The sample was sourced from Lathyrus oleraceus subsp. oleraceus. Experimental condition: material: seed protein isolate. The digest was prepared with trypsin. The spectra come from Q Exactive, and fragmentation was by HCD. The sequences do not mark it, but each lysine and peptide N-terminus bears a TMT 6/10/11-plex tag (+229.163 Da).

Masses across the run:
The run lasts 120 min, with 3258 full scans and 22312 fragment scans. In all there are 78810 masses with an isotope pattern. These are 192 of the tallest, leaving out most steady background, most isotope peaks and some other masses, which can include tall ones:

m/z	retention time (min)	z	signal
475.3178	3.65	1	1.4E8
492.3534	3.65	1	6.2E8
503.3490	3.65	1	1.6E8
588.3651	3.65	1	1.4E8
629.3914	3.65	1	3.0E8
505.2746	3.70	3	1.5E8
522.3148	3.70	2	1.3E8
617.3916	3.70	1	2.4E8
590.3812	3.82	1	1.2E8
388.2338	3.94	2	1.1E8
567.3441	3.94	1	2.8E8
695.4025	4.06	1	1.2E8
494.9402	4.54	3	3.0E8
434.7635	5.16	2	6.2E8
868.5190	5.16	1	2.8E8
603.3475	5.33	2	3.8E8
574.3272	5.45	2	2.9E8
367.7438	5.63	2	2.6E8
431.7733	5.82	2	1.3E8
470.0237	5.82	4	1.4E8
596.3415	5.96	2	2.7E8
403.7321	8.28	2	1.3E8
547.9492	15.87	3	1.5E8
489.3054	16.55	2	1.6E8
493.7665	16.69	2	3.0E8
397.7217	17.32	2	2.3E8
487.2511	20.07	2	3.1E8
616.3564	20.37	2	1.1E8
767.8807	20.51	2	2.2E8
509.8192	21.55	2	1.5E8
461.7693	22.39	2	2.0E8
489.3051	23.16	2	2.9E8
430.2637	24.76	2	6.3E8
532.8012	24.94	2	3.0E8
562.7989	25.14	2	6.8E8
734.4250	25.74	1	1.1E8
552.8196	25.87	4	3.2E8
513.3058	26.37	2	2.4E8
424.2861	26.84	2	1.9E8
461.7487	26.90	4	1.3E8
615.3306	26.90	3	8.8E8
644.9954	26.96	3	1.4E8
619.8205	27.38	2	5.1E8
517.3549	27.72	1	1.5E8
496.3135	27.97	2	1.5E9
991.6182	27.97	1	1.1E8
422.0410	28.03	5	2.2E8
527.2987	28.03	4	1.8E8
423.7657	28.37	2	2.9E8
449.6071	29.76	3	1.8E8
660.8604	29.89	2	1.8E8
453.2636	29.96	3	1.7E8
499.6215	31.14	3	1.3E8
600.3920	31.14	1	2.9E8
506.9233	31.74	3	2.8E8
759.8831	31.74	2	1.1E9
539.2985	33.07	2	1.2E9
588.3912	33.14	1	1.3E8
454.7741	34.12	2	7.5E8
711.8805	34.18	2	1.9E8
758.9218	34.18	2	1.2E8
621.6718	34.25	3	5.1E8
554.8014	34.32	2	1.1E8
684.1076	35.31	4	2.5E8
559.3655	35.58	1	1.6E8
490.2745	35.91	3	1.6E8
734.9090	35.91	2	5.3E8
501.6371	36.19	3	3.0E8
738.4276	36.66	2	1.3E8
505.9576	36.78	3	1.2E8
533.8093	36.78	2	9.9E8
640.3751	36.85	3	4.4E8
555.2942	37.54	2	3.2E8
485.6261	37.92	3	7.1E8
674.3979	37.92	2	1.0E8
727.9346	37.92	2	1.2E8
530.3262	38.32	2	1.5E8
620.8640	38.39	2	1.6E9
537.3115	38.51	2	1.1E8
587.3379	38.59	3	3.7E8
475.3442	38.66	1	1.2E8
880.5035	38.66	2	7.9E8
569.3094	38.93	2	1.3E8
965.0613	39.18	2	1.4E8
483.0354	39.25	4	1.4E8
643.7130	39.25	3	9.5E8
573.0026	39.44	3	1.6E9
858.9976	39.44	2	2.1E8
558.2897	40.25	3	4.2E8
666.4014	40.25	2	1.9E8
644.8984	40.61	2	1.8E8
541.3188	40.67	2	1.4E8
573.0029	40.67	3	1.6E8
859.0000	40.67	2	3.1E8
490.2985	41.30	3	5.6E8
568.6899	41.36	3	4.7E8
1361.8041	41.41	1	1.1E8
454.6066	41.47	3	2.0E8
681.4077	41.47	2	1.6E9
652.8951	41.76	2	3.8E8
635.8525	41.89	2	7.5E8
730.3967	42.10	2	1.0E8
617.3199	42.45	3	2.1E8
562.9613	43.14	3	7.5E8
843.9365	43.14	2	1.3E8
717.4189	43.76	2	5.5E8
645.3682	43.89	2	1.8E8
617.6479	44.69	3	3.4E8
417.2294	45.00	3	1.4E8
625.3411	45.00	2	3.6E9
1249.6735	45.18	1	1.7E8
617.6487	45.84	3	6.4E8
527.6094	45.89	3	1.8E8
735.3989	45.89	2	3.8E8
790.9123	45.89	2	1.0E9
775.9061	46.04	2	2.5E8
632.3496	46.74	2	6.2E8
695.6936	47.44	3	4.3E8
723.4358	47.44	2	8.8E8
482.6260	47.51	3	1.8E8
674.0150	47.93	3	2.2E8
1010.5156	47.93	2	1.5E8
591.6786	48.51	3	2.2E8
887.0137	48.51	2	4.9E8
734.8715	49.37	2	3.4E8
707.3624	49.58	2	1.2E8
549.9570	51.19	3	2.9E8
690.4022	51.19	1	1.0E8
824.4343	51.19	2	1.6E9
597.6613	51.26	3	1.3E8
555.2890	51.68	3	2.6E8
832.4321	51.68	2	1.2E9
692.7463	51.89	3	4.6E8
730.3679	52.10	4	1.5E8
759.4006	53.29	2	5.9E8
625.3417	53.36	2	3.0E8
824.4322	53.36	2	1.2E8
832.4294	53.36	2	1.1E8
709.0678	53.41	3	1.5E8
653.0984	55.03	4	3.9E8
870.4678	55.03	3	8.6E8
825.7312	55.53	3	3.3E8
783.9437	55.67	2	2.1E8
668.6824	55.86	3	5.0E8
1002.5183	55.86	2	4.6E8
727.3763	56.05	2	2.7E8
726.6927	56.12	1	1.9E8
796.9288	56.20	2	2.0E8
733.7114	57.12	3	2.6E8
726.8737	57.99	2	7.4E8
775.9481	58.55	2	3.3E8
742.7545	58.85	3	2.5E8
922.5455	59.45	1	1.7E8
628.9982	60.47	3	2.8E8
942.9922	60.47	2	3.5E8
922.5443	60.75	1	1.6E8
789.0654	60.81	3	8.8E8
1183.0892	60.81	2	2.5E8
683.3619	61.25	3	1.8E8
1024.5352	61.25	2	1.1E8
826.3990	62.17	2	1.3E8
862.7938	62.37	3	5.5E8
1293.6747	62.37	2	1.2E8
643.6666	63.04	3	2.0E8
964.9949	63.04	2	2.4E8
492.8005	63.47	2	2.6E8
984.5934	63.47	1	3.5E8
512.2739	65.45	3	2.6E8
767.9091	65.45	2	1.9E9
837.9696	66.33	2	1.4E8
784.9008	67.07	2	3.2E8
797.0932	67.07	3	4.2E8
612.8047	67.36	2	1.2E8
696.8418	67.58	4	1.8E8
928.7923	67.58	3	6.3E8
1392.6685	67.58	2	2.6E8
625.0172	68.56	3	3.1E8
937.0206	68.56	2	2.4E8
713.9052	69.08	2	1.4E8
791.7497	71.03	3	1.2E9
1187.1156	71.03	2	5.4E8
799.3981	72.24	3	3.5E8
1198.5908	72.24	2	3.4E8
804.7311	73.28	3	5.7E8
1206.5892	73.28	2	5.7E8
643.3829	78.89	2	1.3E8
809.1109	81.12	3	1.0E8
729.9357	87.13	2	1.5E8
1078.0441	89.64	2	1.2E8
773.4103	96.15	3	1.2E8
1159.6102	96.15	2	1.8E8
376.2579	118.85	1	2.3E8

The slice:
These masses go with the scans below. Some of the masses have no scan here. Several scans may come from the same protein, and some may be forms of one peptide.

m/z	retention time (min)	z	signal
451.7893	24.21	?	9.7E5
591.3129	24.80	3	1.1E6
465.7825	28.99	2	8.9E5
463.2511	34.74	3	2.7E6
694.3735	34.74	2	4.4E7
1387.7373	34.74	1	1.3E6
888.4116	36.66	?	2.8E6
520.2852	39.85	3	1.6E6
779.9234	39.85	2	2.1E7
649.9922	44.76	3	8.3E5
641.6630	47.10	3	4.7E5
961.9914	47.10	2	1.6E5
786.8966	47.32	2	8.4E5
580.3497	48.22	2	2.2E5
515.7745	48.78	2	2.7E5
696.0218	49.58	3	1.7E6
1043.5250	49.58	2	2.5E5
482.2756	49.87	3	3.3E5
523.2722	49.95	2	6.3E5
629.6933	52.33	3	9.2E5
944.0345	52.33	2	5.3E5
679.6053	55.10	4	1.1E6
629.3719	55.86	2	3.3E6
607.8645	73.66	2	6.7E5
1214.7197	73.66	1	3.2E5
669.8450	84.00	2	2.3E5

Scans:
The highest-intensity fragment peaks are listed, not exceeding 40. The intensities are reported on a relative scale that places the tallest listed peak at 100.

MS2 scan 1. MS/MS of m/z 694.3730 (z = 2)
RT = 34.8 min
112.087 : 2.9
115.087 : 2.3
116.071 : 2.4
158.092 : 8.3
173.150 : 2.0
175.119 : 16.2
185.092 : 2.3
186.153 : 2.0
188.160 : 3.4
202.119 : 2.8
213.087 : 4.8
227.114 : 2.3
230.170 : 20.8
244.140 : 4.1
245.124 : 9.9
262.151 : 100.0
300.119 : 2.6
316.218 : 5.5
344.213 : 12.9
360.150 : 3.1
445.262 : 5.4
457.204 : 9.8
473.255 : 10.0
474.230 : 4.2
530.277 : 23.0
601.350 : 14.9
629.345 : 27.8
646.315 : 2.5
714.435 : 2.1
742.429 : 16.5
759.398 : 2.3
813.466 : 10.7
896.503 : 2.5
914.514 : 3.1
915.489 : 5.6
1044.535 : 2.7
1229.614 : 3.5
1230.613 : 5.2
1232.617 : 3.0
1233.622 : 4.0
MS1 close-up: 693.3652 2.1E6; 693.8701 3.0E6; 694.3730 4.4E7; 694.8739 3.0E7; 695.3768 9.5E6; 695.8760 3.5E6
Marked peaks: [(112.087, "R-NH3 immonium"), (158.092, "y1-NH3"), (175.119, "y1"), (185.092, "internal PD-CO"), (213.087, "internal PD"), (230.170, "intact tag"), (244.140, "y2-H2O"), (245.124, "y2-NH3"), (262.151, "y2"), (300.119, "internal PDS"), (316.218, "a1"), (344.213, "b1"), (360.150, "y3-NH3"), (445.262, "a2"), (457.204, "y4-NH3"), (473.255, "b2"), (474.230, "y4"), (530.277, "b3"), (601.350, "a4"), (629.345, "b4"), (646.315, "y6"), (714.435, "a5"), (742.429, "b5"), (759.398, "y7"), (813.466, "b6"), (896.503, "b7-H2O"), (914.514, "b7"), (915.489, "y9"), (1044.535, "y10")]
Proposed peptides:
1) NEGVLATPDSR [confident, 99%]

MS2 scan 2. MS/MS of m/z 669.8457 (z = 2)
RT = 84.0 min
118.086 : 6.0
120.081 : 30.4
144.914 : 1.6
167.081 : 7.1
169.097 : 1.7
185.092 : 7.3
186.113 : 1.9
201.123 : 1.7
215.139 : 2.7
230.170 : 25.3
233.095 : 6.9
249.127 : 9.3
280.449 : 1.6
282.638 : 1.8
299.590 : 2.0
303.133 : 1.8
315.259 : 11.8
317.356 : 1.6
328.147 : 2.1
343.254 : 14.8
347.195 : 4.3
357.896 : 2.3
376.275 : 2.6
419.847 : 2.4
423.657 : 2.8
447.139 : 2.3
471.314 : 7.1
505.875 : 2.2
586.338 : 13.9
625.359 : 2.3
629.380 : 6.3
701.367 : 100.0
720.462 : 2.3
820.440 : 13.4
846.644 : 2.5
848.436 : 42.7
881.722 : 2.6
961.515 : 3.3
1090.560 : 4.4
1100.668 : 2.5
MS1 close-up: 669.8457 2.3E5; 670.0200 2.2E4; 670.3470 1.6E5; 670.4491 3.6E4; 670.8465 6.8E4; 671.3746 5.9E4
Marked peaks: [(118.086, "y1"), (120.081, "F immonium"), (230.170, "intact tag"), (249.127, "y2"), (315.259, "a1"), (343.254, "b1"), (471.314, "b2"), (586.338, "b3"), (701.367, "b4"), (820.440, "a5"), (848.436, "b5"), (961.515, "b6"), (1090.560, "b7")]
Proposed peptides:
1) IQDDFIEMV [confident, 99%]

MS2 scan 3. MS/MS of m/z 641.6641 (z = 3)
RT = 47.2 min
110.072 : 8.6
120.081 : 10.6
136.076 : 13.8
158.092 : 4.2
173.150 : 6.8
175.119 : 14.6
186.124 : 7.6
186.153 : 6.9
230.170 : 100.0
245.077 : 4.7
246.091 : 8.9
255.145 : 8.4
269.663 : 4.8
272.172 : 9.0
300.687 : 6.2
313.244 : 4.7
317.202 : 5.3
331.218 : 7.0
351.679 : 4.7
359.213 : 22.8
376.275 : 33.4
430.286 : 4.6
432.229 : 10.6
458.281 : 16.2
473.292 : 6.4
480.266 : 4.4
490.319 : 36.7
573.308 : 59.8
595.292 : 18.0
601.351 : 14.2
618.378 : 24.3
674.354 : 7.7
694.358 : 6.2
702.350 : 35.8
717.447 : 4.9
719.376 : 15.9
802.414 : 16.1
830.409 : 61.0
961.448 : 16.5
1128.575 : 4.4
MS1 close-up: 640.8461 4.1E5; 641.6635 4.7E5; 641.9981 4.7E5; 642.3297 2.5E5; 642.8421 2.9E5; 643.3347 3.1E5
Marked peaks: [(230.170, "intact tag"), (245.077, "internal DE"), (246.091, "internal MN"), (331.218, "a1"), (359.213, "b1"), (376.275, "y1"), (430.286, "a2"), (458.281, "b2"), (473.292, "y2-NH3"), (490.319, "y2"), (573.308, "b3"), (601.351, "y3-NH3"), (618.378, "y3"), (674.354, "a4"), (702.350, "b4"), (717.447, "y4"), (802.414, "a5"), (830.409, "b5"), (961.448, "b6")]
Proposed peptides:
1) EVDEQMMNVQNK [confident, 99%]

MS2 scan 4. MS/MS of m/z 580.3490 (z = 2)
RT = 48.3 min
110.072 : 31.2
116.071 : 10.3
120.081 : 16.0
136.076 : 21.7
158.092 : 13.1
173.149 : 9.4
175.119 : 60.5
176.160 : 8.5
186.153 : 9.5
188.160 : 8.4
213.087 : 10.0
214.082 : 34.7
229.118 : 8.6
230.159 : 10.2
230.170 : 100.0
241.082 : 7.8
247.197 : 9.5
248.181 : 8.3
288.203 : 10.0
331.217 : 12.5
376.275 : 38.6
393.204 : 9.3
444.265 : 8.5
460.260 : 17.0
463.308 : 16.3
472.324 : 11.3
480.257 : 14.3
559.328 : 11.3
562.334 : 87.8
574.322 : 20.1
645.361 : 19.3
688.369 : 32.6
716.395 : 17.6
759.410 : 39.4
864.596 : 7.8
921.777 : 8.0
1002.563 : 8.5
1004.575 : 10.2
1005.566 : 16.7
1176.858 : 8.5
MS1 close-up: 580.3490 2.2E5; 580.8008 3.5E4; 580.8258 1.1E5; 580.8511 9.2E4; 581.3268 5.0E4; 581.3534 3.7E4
Marked peaks: [(158.092, "y1-NH3"), (175.119, "y1"), (230.170, "intact tag"), (288.203, "y2"), (331.217, "b1"), (460.260, "b2"), (472.324, "y4"), (559.328, "b3"), (688.369, "b4"), (759.410, "b5")]
Proposed peptides:
1) TEVEALIR [confident, 99%]

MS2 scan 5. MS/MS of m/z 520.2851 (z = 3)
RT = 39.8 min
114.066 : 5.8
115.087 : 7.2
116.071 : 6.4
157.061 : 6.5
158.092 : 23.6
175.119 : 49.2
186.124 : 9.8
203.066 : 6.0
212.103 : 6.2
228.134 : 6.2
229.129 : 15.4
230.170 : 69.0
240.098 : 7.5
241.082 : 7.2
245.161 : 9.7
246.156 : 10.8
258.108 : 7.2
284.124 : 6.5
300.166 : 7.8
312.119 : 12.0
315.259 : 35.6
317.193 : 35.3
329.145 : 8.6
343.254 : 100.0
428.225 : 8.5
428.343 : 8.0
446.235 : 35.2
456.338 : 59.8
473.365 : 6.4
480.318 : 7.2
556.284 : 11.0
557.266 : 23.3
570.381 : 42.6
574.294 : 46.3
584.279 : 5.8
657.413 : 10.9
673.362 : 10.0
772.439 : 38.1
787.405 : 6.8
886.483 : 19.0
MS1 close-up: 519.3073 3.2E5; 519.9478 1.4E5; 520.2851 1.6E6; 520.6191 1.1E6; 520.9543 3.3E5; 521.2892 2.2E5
Marked peaks: [(158.092, "y1-NH3"), (175.119, "y1"), (203.066, "internal SD"), (228.134, "internal IN"), (229.129, "y2-NH3"), (230.170, "intact tag"), (240.098, "internal QE-H2O"), (246.156, "y2"), (258.108, "internal QE"), (300.166, "y3-NH3"), (315.259, "a1"), (317.193, "y3"), (329.145, "internal DNV"), (343.254, "b1"), (428.225, "y4-H2O"), (428.343, "a2"), (446.235, "y4"), (456.338, "b2"), (556.284, "y5-H2O"), (557.266, "y5-NH3"), (570.381, "b3"), (574.294, "y5"), (657.413, "b4"), (673.362, "y6"), (772.439, "b5"), (787.405, "y7"), (886.483, "b6")]
Proposed peptides:
1) IINSDNVQEAAR [confident, 99%]

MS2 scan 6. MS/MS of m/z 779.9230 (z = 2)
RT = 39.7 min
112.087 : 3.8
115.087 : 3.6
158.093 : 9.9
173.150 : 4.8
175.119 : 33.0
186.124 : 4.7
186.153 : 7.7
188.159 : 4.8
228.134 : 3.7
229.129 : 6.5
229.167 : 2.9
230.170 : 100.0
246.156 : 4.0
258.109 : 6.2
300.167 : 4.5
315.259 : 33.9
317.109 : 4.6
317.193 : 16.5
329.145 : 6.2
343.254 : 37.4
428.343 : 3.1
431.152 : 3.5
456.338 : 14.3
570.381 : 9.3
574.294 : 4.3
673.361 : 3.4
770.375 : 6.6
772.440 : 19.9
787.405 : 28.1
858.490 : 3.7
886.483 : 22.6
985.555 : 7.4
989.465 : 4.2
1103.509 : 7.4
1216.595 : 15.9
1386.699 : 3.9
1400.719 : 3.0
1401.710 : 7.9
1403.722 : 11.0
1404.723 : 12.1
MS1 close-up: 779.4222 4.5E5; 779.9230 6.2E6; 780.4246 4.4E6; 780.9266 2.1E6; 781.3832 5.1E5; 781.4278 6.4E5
Same neutral mass as scan 5, at another charge and at about the same time. Shared peaks include that scan's b5, b6, y1, y2, y3, y5, y6 and y7.
Marked peaks: [(112.087, "R-NH3 immonium"), (158.093, "y1-NH3"), (175.119, "y1"), (228.134, "internal IN"), (229.129, "y2-NH3"), (230.170, "intact tag"), (246.156, "y2"), (258.109, "internal QE"), (300.167, "y3-NH3"), (315.259, "a1"), (317.109, "internal NSD"), (317.193, "y3"), (329.145, "internal DNV"), (343.254, "b1"), (428.343, "a2"), (431.152, "internal NSDN"), (456.338, "b2"), (570.381, "b3"), (574.294, "y5"), (673.361, "y6"), (770.375, "y7-NH3"), (772.440, "b5"), (787.405, "y7"), (858.490, "a6"), (886.483, "b6"), (985.555, "b7"), (989.465, "y9"), (1103.509, "y10"), (1216.595, "y11")]
Proposed peptides:
1) IINSDNVQEAAR [confident, 99%]

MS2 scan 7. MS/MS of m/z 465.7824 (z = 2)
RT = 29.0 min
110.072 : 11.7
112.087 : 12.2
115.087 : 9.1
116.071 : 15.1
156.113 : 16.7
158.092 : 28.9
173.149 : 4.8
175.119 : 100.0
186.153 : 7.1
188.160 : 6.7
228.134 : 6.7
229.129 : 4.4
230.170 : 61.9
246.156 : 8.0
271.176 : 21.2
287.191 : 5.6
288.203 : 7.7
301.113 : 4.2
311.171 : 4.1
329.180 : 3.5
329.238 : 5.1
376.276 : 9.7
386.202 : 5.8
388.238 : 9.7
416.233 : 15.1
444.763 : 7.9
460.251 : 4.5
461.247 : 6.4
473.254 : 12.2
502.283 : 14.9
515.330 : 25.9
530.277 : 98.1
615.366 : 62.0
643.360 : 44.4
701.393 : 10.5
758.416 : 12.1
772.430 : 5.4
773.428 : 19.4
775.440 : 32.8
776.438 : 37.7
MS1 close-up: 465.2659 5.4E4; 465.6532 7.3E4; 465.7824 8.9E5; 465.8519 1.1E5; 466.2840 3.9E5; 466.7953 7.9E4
Marked peaks: [(112.087, "R-NH3 immonium"), (158.092, "y1-NH3"), (175.119, "y1"), (228.134, "internal GGI"), (230.170, "intact tag"), (271.176, "y2-NH3"), (287.191, "b1"), (288.203, "y2"), (388.238, "a2"), (416.233, "b2"), (473.254, "b3"), (502.283, "a4"), (515.330, "y5"), (530.277, "b4"), (615.366, "a5"), (643.360, "b5")]
Proposed peptides:
1) GEGGILR [confident, 99%]

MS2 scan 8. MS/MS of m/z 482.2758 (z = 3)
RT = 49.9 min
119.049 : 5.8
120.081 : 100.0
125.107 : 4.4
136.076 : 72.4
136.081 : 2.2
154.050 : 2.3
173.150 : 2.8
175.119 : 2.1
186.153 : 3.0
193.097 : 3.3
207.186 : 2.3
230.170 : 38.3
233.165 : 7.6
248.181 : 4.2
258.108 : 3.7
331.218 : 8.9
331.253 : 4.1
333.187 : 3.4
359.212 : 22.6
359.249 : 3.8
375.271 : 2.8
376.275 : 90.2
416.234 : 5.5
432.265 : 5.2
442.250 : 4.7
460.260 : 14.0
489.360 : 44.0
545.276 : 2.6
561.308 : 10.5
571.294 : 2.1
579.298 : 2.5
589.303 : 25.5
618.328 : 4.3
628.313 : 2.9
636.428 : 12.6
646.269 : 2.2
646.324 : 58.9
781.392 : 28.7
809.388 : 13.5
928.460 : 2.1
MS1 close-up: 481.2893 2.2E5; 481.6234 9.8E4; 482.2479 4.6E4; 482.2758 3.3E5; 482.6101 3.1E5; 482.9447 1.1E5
Marked peaks: [(120.081, "F immonium"), (136.076, "Y immonium"), (230.170, "intact tag"), (331.218, "a1"), (359.212, "b1"), (359.249, "y1-NH3"), (376.275, "y1"), (432.265, "a2"), (442.250, "b2-H2O"), (460.260, "b2"), (489.360, "y2"), (561.308, "a3"), (571.294, "b3-H2O"), (589.303, "b3"), (618.328, "a4"), (628.313, "b4-H2O"), (636.428, "y3"), (646.324, "b4"), (781.392, "a5"), (809.388, "b5")]
Proposed peptides:
1) ETEGYFIK [confident, 99%]

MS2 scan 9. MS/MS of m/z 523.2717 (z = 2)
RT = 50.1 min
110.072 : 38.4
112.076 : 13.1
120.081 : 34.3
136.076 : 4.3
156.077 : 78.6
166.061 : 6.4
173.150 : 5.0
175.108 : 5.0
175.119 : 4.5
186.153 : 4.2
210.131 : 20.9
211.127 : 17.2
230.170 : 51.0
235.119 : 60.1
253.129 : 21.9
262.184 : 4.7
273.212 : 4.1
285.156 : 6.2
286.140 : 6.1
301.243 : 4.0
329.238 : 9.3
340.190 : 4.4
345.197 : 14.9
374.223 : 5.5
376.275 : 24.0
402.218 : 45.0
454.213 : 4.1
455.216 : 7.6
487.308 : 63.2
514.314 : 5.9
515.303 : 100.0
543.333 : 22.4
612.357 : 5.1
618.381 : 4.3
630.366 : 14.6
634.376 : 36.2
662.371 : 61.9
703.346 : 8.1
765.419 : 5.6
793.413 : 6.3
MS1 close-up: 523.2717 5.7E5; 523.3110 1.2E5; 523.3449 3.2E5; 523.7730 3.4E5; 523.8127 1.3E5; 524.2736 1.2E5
Marked peaks: [(110.072, "H immonium"), (120.081, "F immonium"), (156.077, "y1"), (230.170, "intact tag"), (235.119, "y2-H2O"), (253.129, "y2"), (345.197, "b1"), (374.223, "a2"), (402.218, "b2"), (487.308, "a3"), (515.303, "b3"), (634.376, "a4"), (662.371, "b4"), (765.419, "a5"), (793.413, "b5")]
Proposed peptides:
1) DGIFMPH [confident, 98%]

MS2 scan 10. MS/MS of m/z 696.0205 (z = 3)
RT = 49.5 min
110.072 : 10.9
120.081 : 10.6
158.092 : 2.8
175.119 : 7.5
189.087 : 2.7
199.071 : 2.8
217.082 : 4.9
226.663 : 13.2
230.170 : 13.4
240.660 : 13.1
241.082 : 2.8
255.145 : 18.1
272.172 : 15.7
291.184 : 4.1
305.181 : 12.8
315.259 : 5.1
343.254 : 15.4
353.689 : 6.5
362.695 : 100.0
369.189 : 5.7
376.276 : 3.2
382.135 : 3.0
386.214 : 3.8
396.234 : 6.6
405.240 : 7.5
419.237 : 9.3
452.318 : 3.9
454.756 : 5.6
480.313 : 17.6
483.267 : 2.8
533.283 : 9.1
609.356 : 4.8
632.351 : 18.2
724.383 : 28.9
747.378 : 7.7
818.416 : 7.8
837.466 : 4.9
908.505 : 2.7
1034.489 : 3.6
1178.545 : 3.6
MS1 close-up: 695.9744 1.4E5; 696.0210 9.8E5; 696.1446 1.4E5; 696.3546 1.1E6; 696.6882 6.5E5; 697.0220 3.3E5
Marked peaks: [(110.072, "H immonium"), (120.081, "F immonium"), (158.092, "y1-NH3"), (175.119, "y1"), (189.087, "internal SQ[Deamidated]-CO"), (199.071, "internal SQ[Deamidated]-H2O"), (217.082, "internal SQ[Deamidated]"), (230.170, "intact tag"), (240.660, "b2(2+)"), (255.145, "y2-NH3"), (272.172, "y2"), (305.181, "b3(2+)"), (315.259, "a1"), (343.254, "b1"), (353.689, "b4-H2O(2+)"), (362.695, "b4(2+)"), (369.189, "y3-NH3"), (382.135, "internal HED"), (386.214, "y3"), (419.237, "b5(2+)"), (452.318, "a2"), (454.756, "b6(2+)"), (480.313, "b2"), (483.267, "b7(2+)"), (533.283, "y4"), (609.356, "b3"), (632.351, "y5"), (724.383, "b4"), (747.378, "y6"), (818.416, "y7"), (837.466, "b5"), (908.505, "b6"), (1034.489, "y9"), (1178.545, "y11")]
Proposed peptides:
1) LHEDLAGSSQ[Deamidated]ADVFNPR [fairly confident, 95%]

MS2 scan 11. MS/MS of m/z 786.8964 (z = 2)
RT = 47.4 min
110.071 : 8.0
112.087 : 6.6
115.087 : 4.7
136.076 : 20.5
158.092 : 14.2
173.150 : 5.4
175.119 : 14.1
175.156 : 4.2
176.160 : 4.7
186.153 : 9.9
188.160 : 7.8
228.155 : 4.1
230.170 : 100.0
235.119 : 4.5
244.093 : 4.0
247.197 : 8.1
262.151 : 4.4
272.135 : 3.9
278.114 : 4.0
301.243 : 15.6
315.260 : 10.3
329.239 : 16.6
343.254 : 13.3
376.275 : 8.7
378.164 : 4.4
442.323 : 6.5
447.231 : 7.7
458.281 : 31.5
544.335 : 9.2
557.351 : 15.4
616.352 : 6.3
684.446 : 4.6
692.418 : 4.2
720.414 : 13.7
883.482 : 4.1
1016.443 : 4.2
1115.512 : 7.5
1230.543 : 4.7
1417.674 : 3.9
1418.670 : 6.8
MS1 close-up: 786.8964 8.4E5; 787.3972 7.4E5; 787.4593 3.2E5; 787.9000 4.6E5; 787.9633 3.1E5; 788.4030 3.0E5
Marked peaks: [(112.087, "R-NH3 immonium"), (136.076, "Y immonium"), (158.092, "y1-NH3"), (175.119, "y1"), (230.170, "intact tag"), (272.135, "y3-NH3"), (315.260, "a1"), (343.254, "b1"), (378.164, "internal DVY"), (447.231, "y5"), (458.281, "b2"), (557.351, "b3"), (692.418, "a4"), (720.414, "b4"), (883.482, "b5"), (1016.443, "y9"), (1115.512, "y10"), (1230.543, "y11")]
Proposed peptides:
1) IDVYYNEASGGR [confident, 99%]

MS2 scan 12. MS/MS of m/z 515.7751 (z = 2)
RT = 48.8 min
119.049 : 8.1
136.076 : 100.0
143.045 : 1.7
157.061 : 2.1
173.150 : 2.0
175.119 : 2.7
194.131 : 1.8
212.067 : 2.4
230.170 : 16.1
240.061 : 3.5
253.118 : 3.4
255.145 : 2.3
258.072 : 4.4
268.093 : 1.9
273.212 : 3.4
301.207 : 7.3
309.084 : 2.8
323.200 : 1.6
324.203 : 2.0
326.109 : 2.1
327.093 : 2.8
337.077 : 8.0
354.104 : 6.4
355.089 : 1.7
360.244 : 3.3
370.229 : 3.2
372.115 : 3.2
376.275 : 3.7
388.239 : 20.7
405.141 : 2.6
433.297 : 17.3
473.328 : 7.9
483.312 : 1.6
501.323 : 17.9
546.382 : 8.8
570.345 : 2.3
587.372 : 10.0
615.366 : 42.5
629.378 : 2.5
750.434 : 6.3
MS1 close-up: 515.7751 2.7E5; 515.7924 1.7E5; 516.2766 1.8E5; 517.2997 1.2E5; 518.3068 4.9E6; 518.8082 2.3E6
Marked peaks: [(136.076, "Y immonium"), (230.170, "intact tag"), (253.118, "y2"), (273.212, "a1"), (301.207, "b1"), (360.244, "a2"), (370.229, "b2-H2O"), (388.239, "b2"), (473.328, "a3"), (483.312, "b3-H2O"), (501.323, "b3"), (587.372, "a4"), (615.366, "b4")]
Proposed peptides:
1) ASLNYYA [tentative, 50%]

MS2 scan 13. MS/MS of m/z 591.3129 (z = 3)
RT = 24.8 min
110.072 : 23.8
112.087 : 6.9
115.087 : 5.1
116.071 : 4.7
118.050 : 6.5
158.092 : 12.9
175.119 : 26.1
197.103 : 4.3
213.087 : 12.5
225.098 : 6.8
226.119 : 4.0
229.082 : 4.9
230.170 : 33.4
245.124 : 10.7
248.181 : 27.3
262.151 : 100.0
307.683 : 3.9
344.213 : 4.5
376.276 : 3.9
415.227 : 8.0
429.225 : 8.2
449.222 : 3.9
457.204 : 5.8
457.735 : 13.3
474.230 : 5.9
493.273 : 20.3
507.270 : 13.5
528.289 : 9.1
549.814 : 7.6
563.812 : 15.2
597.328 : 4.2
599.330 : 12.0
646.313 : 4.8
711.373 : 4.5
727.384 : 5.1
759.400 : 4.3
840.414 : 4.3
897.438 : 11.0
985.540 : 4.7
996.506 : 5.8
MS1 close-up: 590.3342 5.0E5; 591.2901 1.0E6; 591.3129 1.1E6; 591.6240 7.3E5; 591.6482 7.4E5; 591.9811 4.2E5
Relative to scan 1, the neutral mass is about 384.19 Da heavier. Shared peaks include that scan's b1, y1, y2, y4, y6 and y7.
Marked peaks: [(112.087, "R-NH3 immonium"), (158.092, "y1-NH3"), (175.119, "y1"), (213.087, "internal PD"), (230.170, "intact tag"), (245.124, "y2-NH3"), (262.151, "y2"), (307.683, "b3(2+)"), (344.213, "b1"), (429.225, "b5(2+)"), (449.222, "b6-NH3(2+)"), (457.204, "y4-NH3"), (457.735, "b6(2+)"), (474.230, "y4"), (507.270, "b7(2+)"), (563.812, "b8(2+)"), (597.328, "b3-NH3"), (599.330, "b9(2+)"), (646.313, "y6"), (711.373, "b4-NH3"), (759.400, "y7"), (840.414, "b5-NH3"), (897.438, "b6-NH3"), (996.506, "b7-NH3")]
Proposed peptides:
1) NNRNEGVLATPDSR [confident, 99%]

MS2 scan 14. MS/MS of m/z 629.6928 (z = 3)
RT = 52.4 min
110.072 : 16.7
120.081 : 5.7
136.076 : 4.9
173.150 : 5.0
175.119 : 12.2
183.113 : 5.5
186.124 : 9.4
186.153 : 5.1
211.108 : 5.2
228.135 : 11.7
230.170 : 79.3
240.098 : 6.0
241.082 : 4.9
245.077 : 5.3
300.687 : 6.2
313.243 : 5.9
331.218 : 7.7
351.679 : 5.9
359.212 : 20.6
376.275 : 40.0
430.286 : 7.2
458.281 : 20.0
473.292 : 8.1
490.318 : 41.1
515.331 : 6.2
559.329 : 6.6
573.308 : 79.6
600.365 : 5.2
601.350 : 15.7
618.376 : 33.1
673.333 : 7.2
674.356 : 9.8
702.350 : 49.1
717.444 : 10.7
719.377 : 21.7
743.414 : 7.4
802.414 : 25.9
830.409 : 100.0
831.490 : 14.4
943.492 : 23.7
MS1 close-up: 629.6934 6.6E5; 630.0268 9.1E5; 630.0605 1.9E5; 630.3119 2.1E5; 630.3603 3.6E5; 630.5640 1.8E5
Marked peaks: [(228.135, "internal IN"), (230.170, "intact tag"), (245.077, "internal DE"), (331.218, "a1"), (359.212, "b1"), (376.275, "y1"), (430.286, "a2"), (458.281, "b2"), (473.292, "y2-NH3"), (490.318, "y2"), (573.308, "b3"), (600.365, "y3-H2O"), (601.350, "y3-NH3"), (618.376, "y3"), (674.356, "a4"), (702.350, "b4"), (717.444, "y4"), (802.414, "a5"), (830.409, "b5"), (831.490, "y5"), (943.492, "b6")]
Proposed peptides:
1) EVDEQIINVQNK [confident, 99%]

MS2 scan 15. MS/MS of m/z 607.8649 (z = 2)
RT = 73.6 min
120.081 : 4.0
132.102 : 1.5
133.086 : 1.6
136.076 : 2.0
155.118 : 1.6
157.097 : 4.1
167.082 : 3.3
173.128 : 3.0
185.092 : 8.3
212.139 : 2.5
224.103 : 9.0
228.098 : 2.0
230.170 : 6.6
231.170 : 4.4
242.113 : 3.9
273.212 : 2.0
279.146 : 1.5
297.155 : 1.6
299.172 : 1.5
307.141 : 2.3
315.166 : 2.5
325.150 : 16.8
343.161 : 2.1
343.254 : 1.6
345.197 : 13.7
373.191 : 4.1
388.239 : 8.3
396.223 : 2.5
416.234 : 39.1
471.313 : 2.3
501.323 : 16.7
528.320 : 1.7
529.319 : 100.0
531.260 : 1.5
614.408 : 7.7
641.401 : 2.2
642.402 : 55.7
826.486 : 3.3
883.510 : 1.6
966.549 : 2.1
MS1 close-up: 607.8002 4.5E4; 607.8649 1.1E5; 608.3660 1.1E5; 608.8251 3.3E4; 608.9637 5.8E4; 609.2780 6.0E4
Marked peaks: [(132.102, "y1"), (157.097, "internal PS-CO"), (167.082, "internal PS-H2O"), (185.092, "internal PS"), (224.103, "internal PSG-H2O"), (230.170, "intact tag"), (231.170, "y2"), (242.113, "internal PSG"), (343.161, "internal PSGT"), (345.197, "b1"), (388.239, "a2"), (416.234, "b2"), (501.323, "a3"), (529.319, "b3"), (614.408, "a4"), (642.402, "b4"), (826.486, "b6"), (883.510, "b7"), (966.549, "b8-H2O")]
Proposed peptides:
1) DALIPSGTVI [confident, 99%]

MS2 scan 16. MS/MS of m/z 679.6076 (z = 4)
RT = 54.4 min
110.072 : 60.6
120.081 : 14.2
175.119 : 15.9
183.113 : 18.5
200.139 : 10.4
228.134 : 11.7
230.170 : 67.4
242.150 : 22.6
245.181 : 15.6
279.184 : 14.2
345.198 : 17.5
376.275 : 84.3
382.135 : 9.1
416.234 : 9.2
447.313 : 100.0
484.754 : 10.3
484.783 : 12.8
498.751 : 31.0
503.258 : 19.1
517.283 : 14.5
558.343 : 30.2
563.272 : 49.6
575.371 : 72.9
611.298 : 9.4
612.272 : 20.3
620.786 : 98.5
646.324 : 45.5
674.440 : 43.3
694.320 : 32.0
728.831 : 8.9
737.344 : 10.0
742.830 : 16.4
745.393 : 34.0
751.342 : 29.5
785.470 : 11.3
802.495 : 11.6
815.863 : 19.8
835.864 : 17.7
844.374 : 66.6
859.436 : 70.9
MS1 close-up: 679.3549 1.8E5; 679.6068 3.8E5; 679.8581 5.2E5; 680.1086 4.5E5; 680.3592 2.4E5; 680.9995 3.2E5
Marked peaks: [(110.072, "H immonium"), (120.081, "F immonium"), (200.139, "internal QV-CO"), (228.134, "internal QV"), (230.170, "intact tag"), (242.150, "internal IQ"), (345.198, "b1"), (376.275, "y1"), (382.135, "internal HED"), (416.234, "b2"), (447.313, "y2"), (498.751, "b7(2+)"), (517.283, "b3"), (558.343, "y3-NH3"), (563.272, "b8(2+)"), (575.371, "y3"), (612.272, "b9-NH3(2+)"), (620.786, "b9(2+)"), (646.324, "b4"), (674.440, "y4"), (694.320, "b10(2+)"), (742.830, "b11-NH3(2+)"), (745.393, "b5"), (751.342, "b11(2+)"), (785.470, "y5-NH3"), (802.495, "y5"), (815.863, "b12(2+)"), (835.864, "b13-NH3(2+)"), (844.374, "b13(2+)"), (859.436, "b6")]
Proposed peptides:
1) DATEVNHEDFNEGIIQVQAK [confident, 99%]

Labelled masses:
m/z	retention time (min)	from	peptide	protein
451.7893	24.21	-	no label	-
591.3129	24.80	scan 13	NNRNEGVLATPDSR	Cupin type-1 domain-containing protein (A0A9D4XTC5)
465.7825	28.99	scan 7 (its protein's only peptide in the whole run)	GEGGILR	Succinate dehydrogenase [ubiquinone] flavoprotein subunit, mitochondrial (A0A9D4YG42) (rests on one peptide)
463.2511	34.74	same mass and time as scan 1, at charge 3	NEGVLATPDSR	Cupin type-1 domain-containing protein (A0A9D4XTC5)
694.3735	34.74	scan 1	NEGVLATPDSR	Cupin type-1 domain-containing protein (A0A9D4XTC5)
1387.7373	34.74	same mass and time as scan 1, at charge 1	NEGVLATPDSR	Cupin type-1 domain-containing protein (A0A9D4XTC5)
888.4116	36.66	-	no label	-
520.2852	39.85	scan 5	IINSDNVQEAAR	Glucose-1-phosphate adenylyltransferase (A0A9D5AFT4)
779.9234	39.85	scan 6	IINSDNVQEAAR	Glucose-1-phosphate adenylyltransferase (A0A9D5AFT4)
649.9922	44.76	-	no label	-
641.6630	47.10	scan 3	EVDEQMMNVQNK	TUBB1 (or a close relative)
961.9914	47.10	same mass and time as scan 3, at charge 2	EVDEQMMNVQNK	TUBB1 (or a close relative)
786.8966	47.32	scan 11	IDVYYNEASGGR	TUBB1
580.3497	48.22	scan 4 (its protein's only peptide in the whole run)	TEVEALIR	Myb-like domain-containing protein (A0A9D5GWX0) (rests on one peptide)
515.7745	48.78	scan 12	ASLNYYA (only a guess)	TATA-binding protein (A0A9D5H0W8), if the peptide is right
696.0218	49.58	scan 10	LHEDLAGSSQ[Deamidated]ADVFNPR	Cupin type-1 domain-containing protein (A0A9D4XTC5)
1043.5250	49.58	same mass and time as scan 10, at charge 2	LHEDLAGSSQ[Deamidated]ADVFNPR	Cupin type-1 domain-containing protein (A0A9D4XTC5)
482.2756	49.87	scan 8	ETEGYFIK	Glucose-1-phosphate adenylyltransferase (A0A9D5AFT4)
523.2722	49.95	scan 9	DGIFMPH	Cupin type-1 domain-containing protein (A0A9D4XTC5)
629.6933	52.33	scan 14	EVDEQIINVQNK	a variant or close relative of TUBB1
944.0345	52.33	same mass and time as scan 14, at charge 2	EVDEQIINVQNK	a variant or close relative of TUBB1
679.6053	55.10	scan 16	DATEVNHEDFNEGIIQVQAK	TATA-binding protein (A0A9D5H0W8)
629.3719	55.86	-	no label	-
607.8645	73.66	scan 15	DALIPSGTVI	Glucose-1-phosphate adenylyltransferase (A0A9D5AFT4)
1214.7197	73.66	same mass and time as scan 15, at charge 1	DALIPSGTVI	Glucose-1-phosphate adenylyltransferase (A0A9D5AFT4)
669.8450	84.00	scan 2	IQDDFIEMV	Cupin type-1 domain-containing protein (A0A9D4XTC5)

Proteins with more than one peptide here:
- Scans 1, 2, 9, 10 and 13: 5 peptides of Cupin type-1 domain-containing protein (KIW84_032049, A0A9D4XTC5). These scans cover residues 389-405, 435-441 and 544-566 of its 566 residues.
- Scans 3, 11 and 14: 3 peptides of Tubulin beta-1 chain (TUBB1, P29500) or of its close relatives.
- Scans 5, 6, 8 and 15: 3 peptides of Glucose-1-phosphate adenylyltransferase (KIW84_053106, A0A9D5AFT4). These scans cover residues 479-498 and 507-516 of its 516 residues.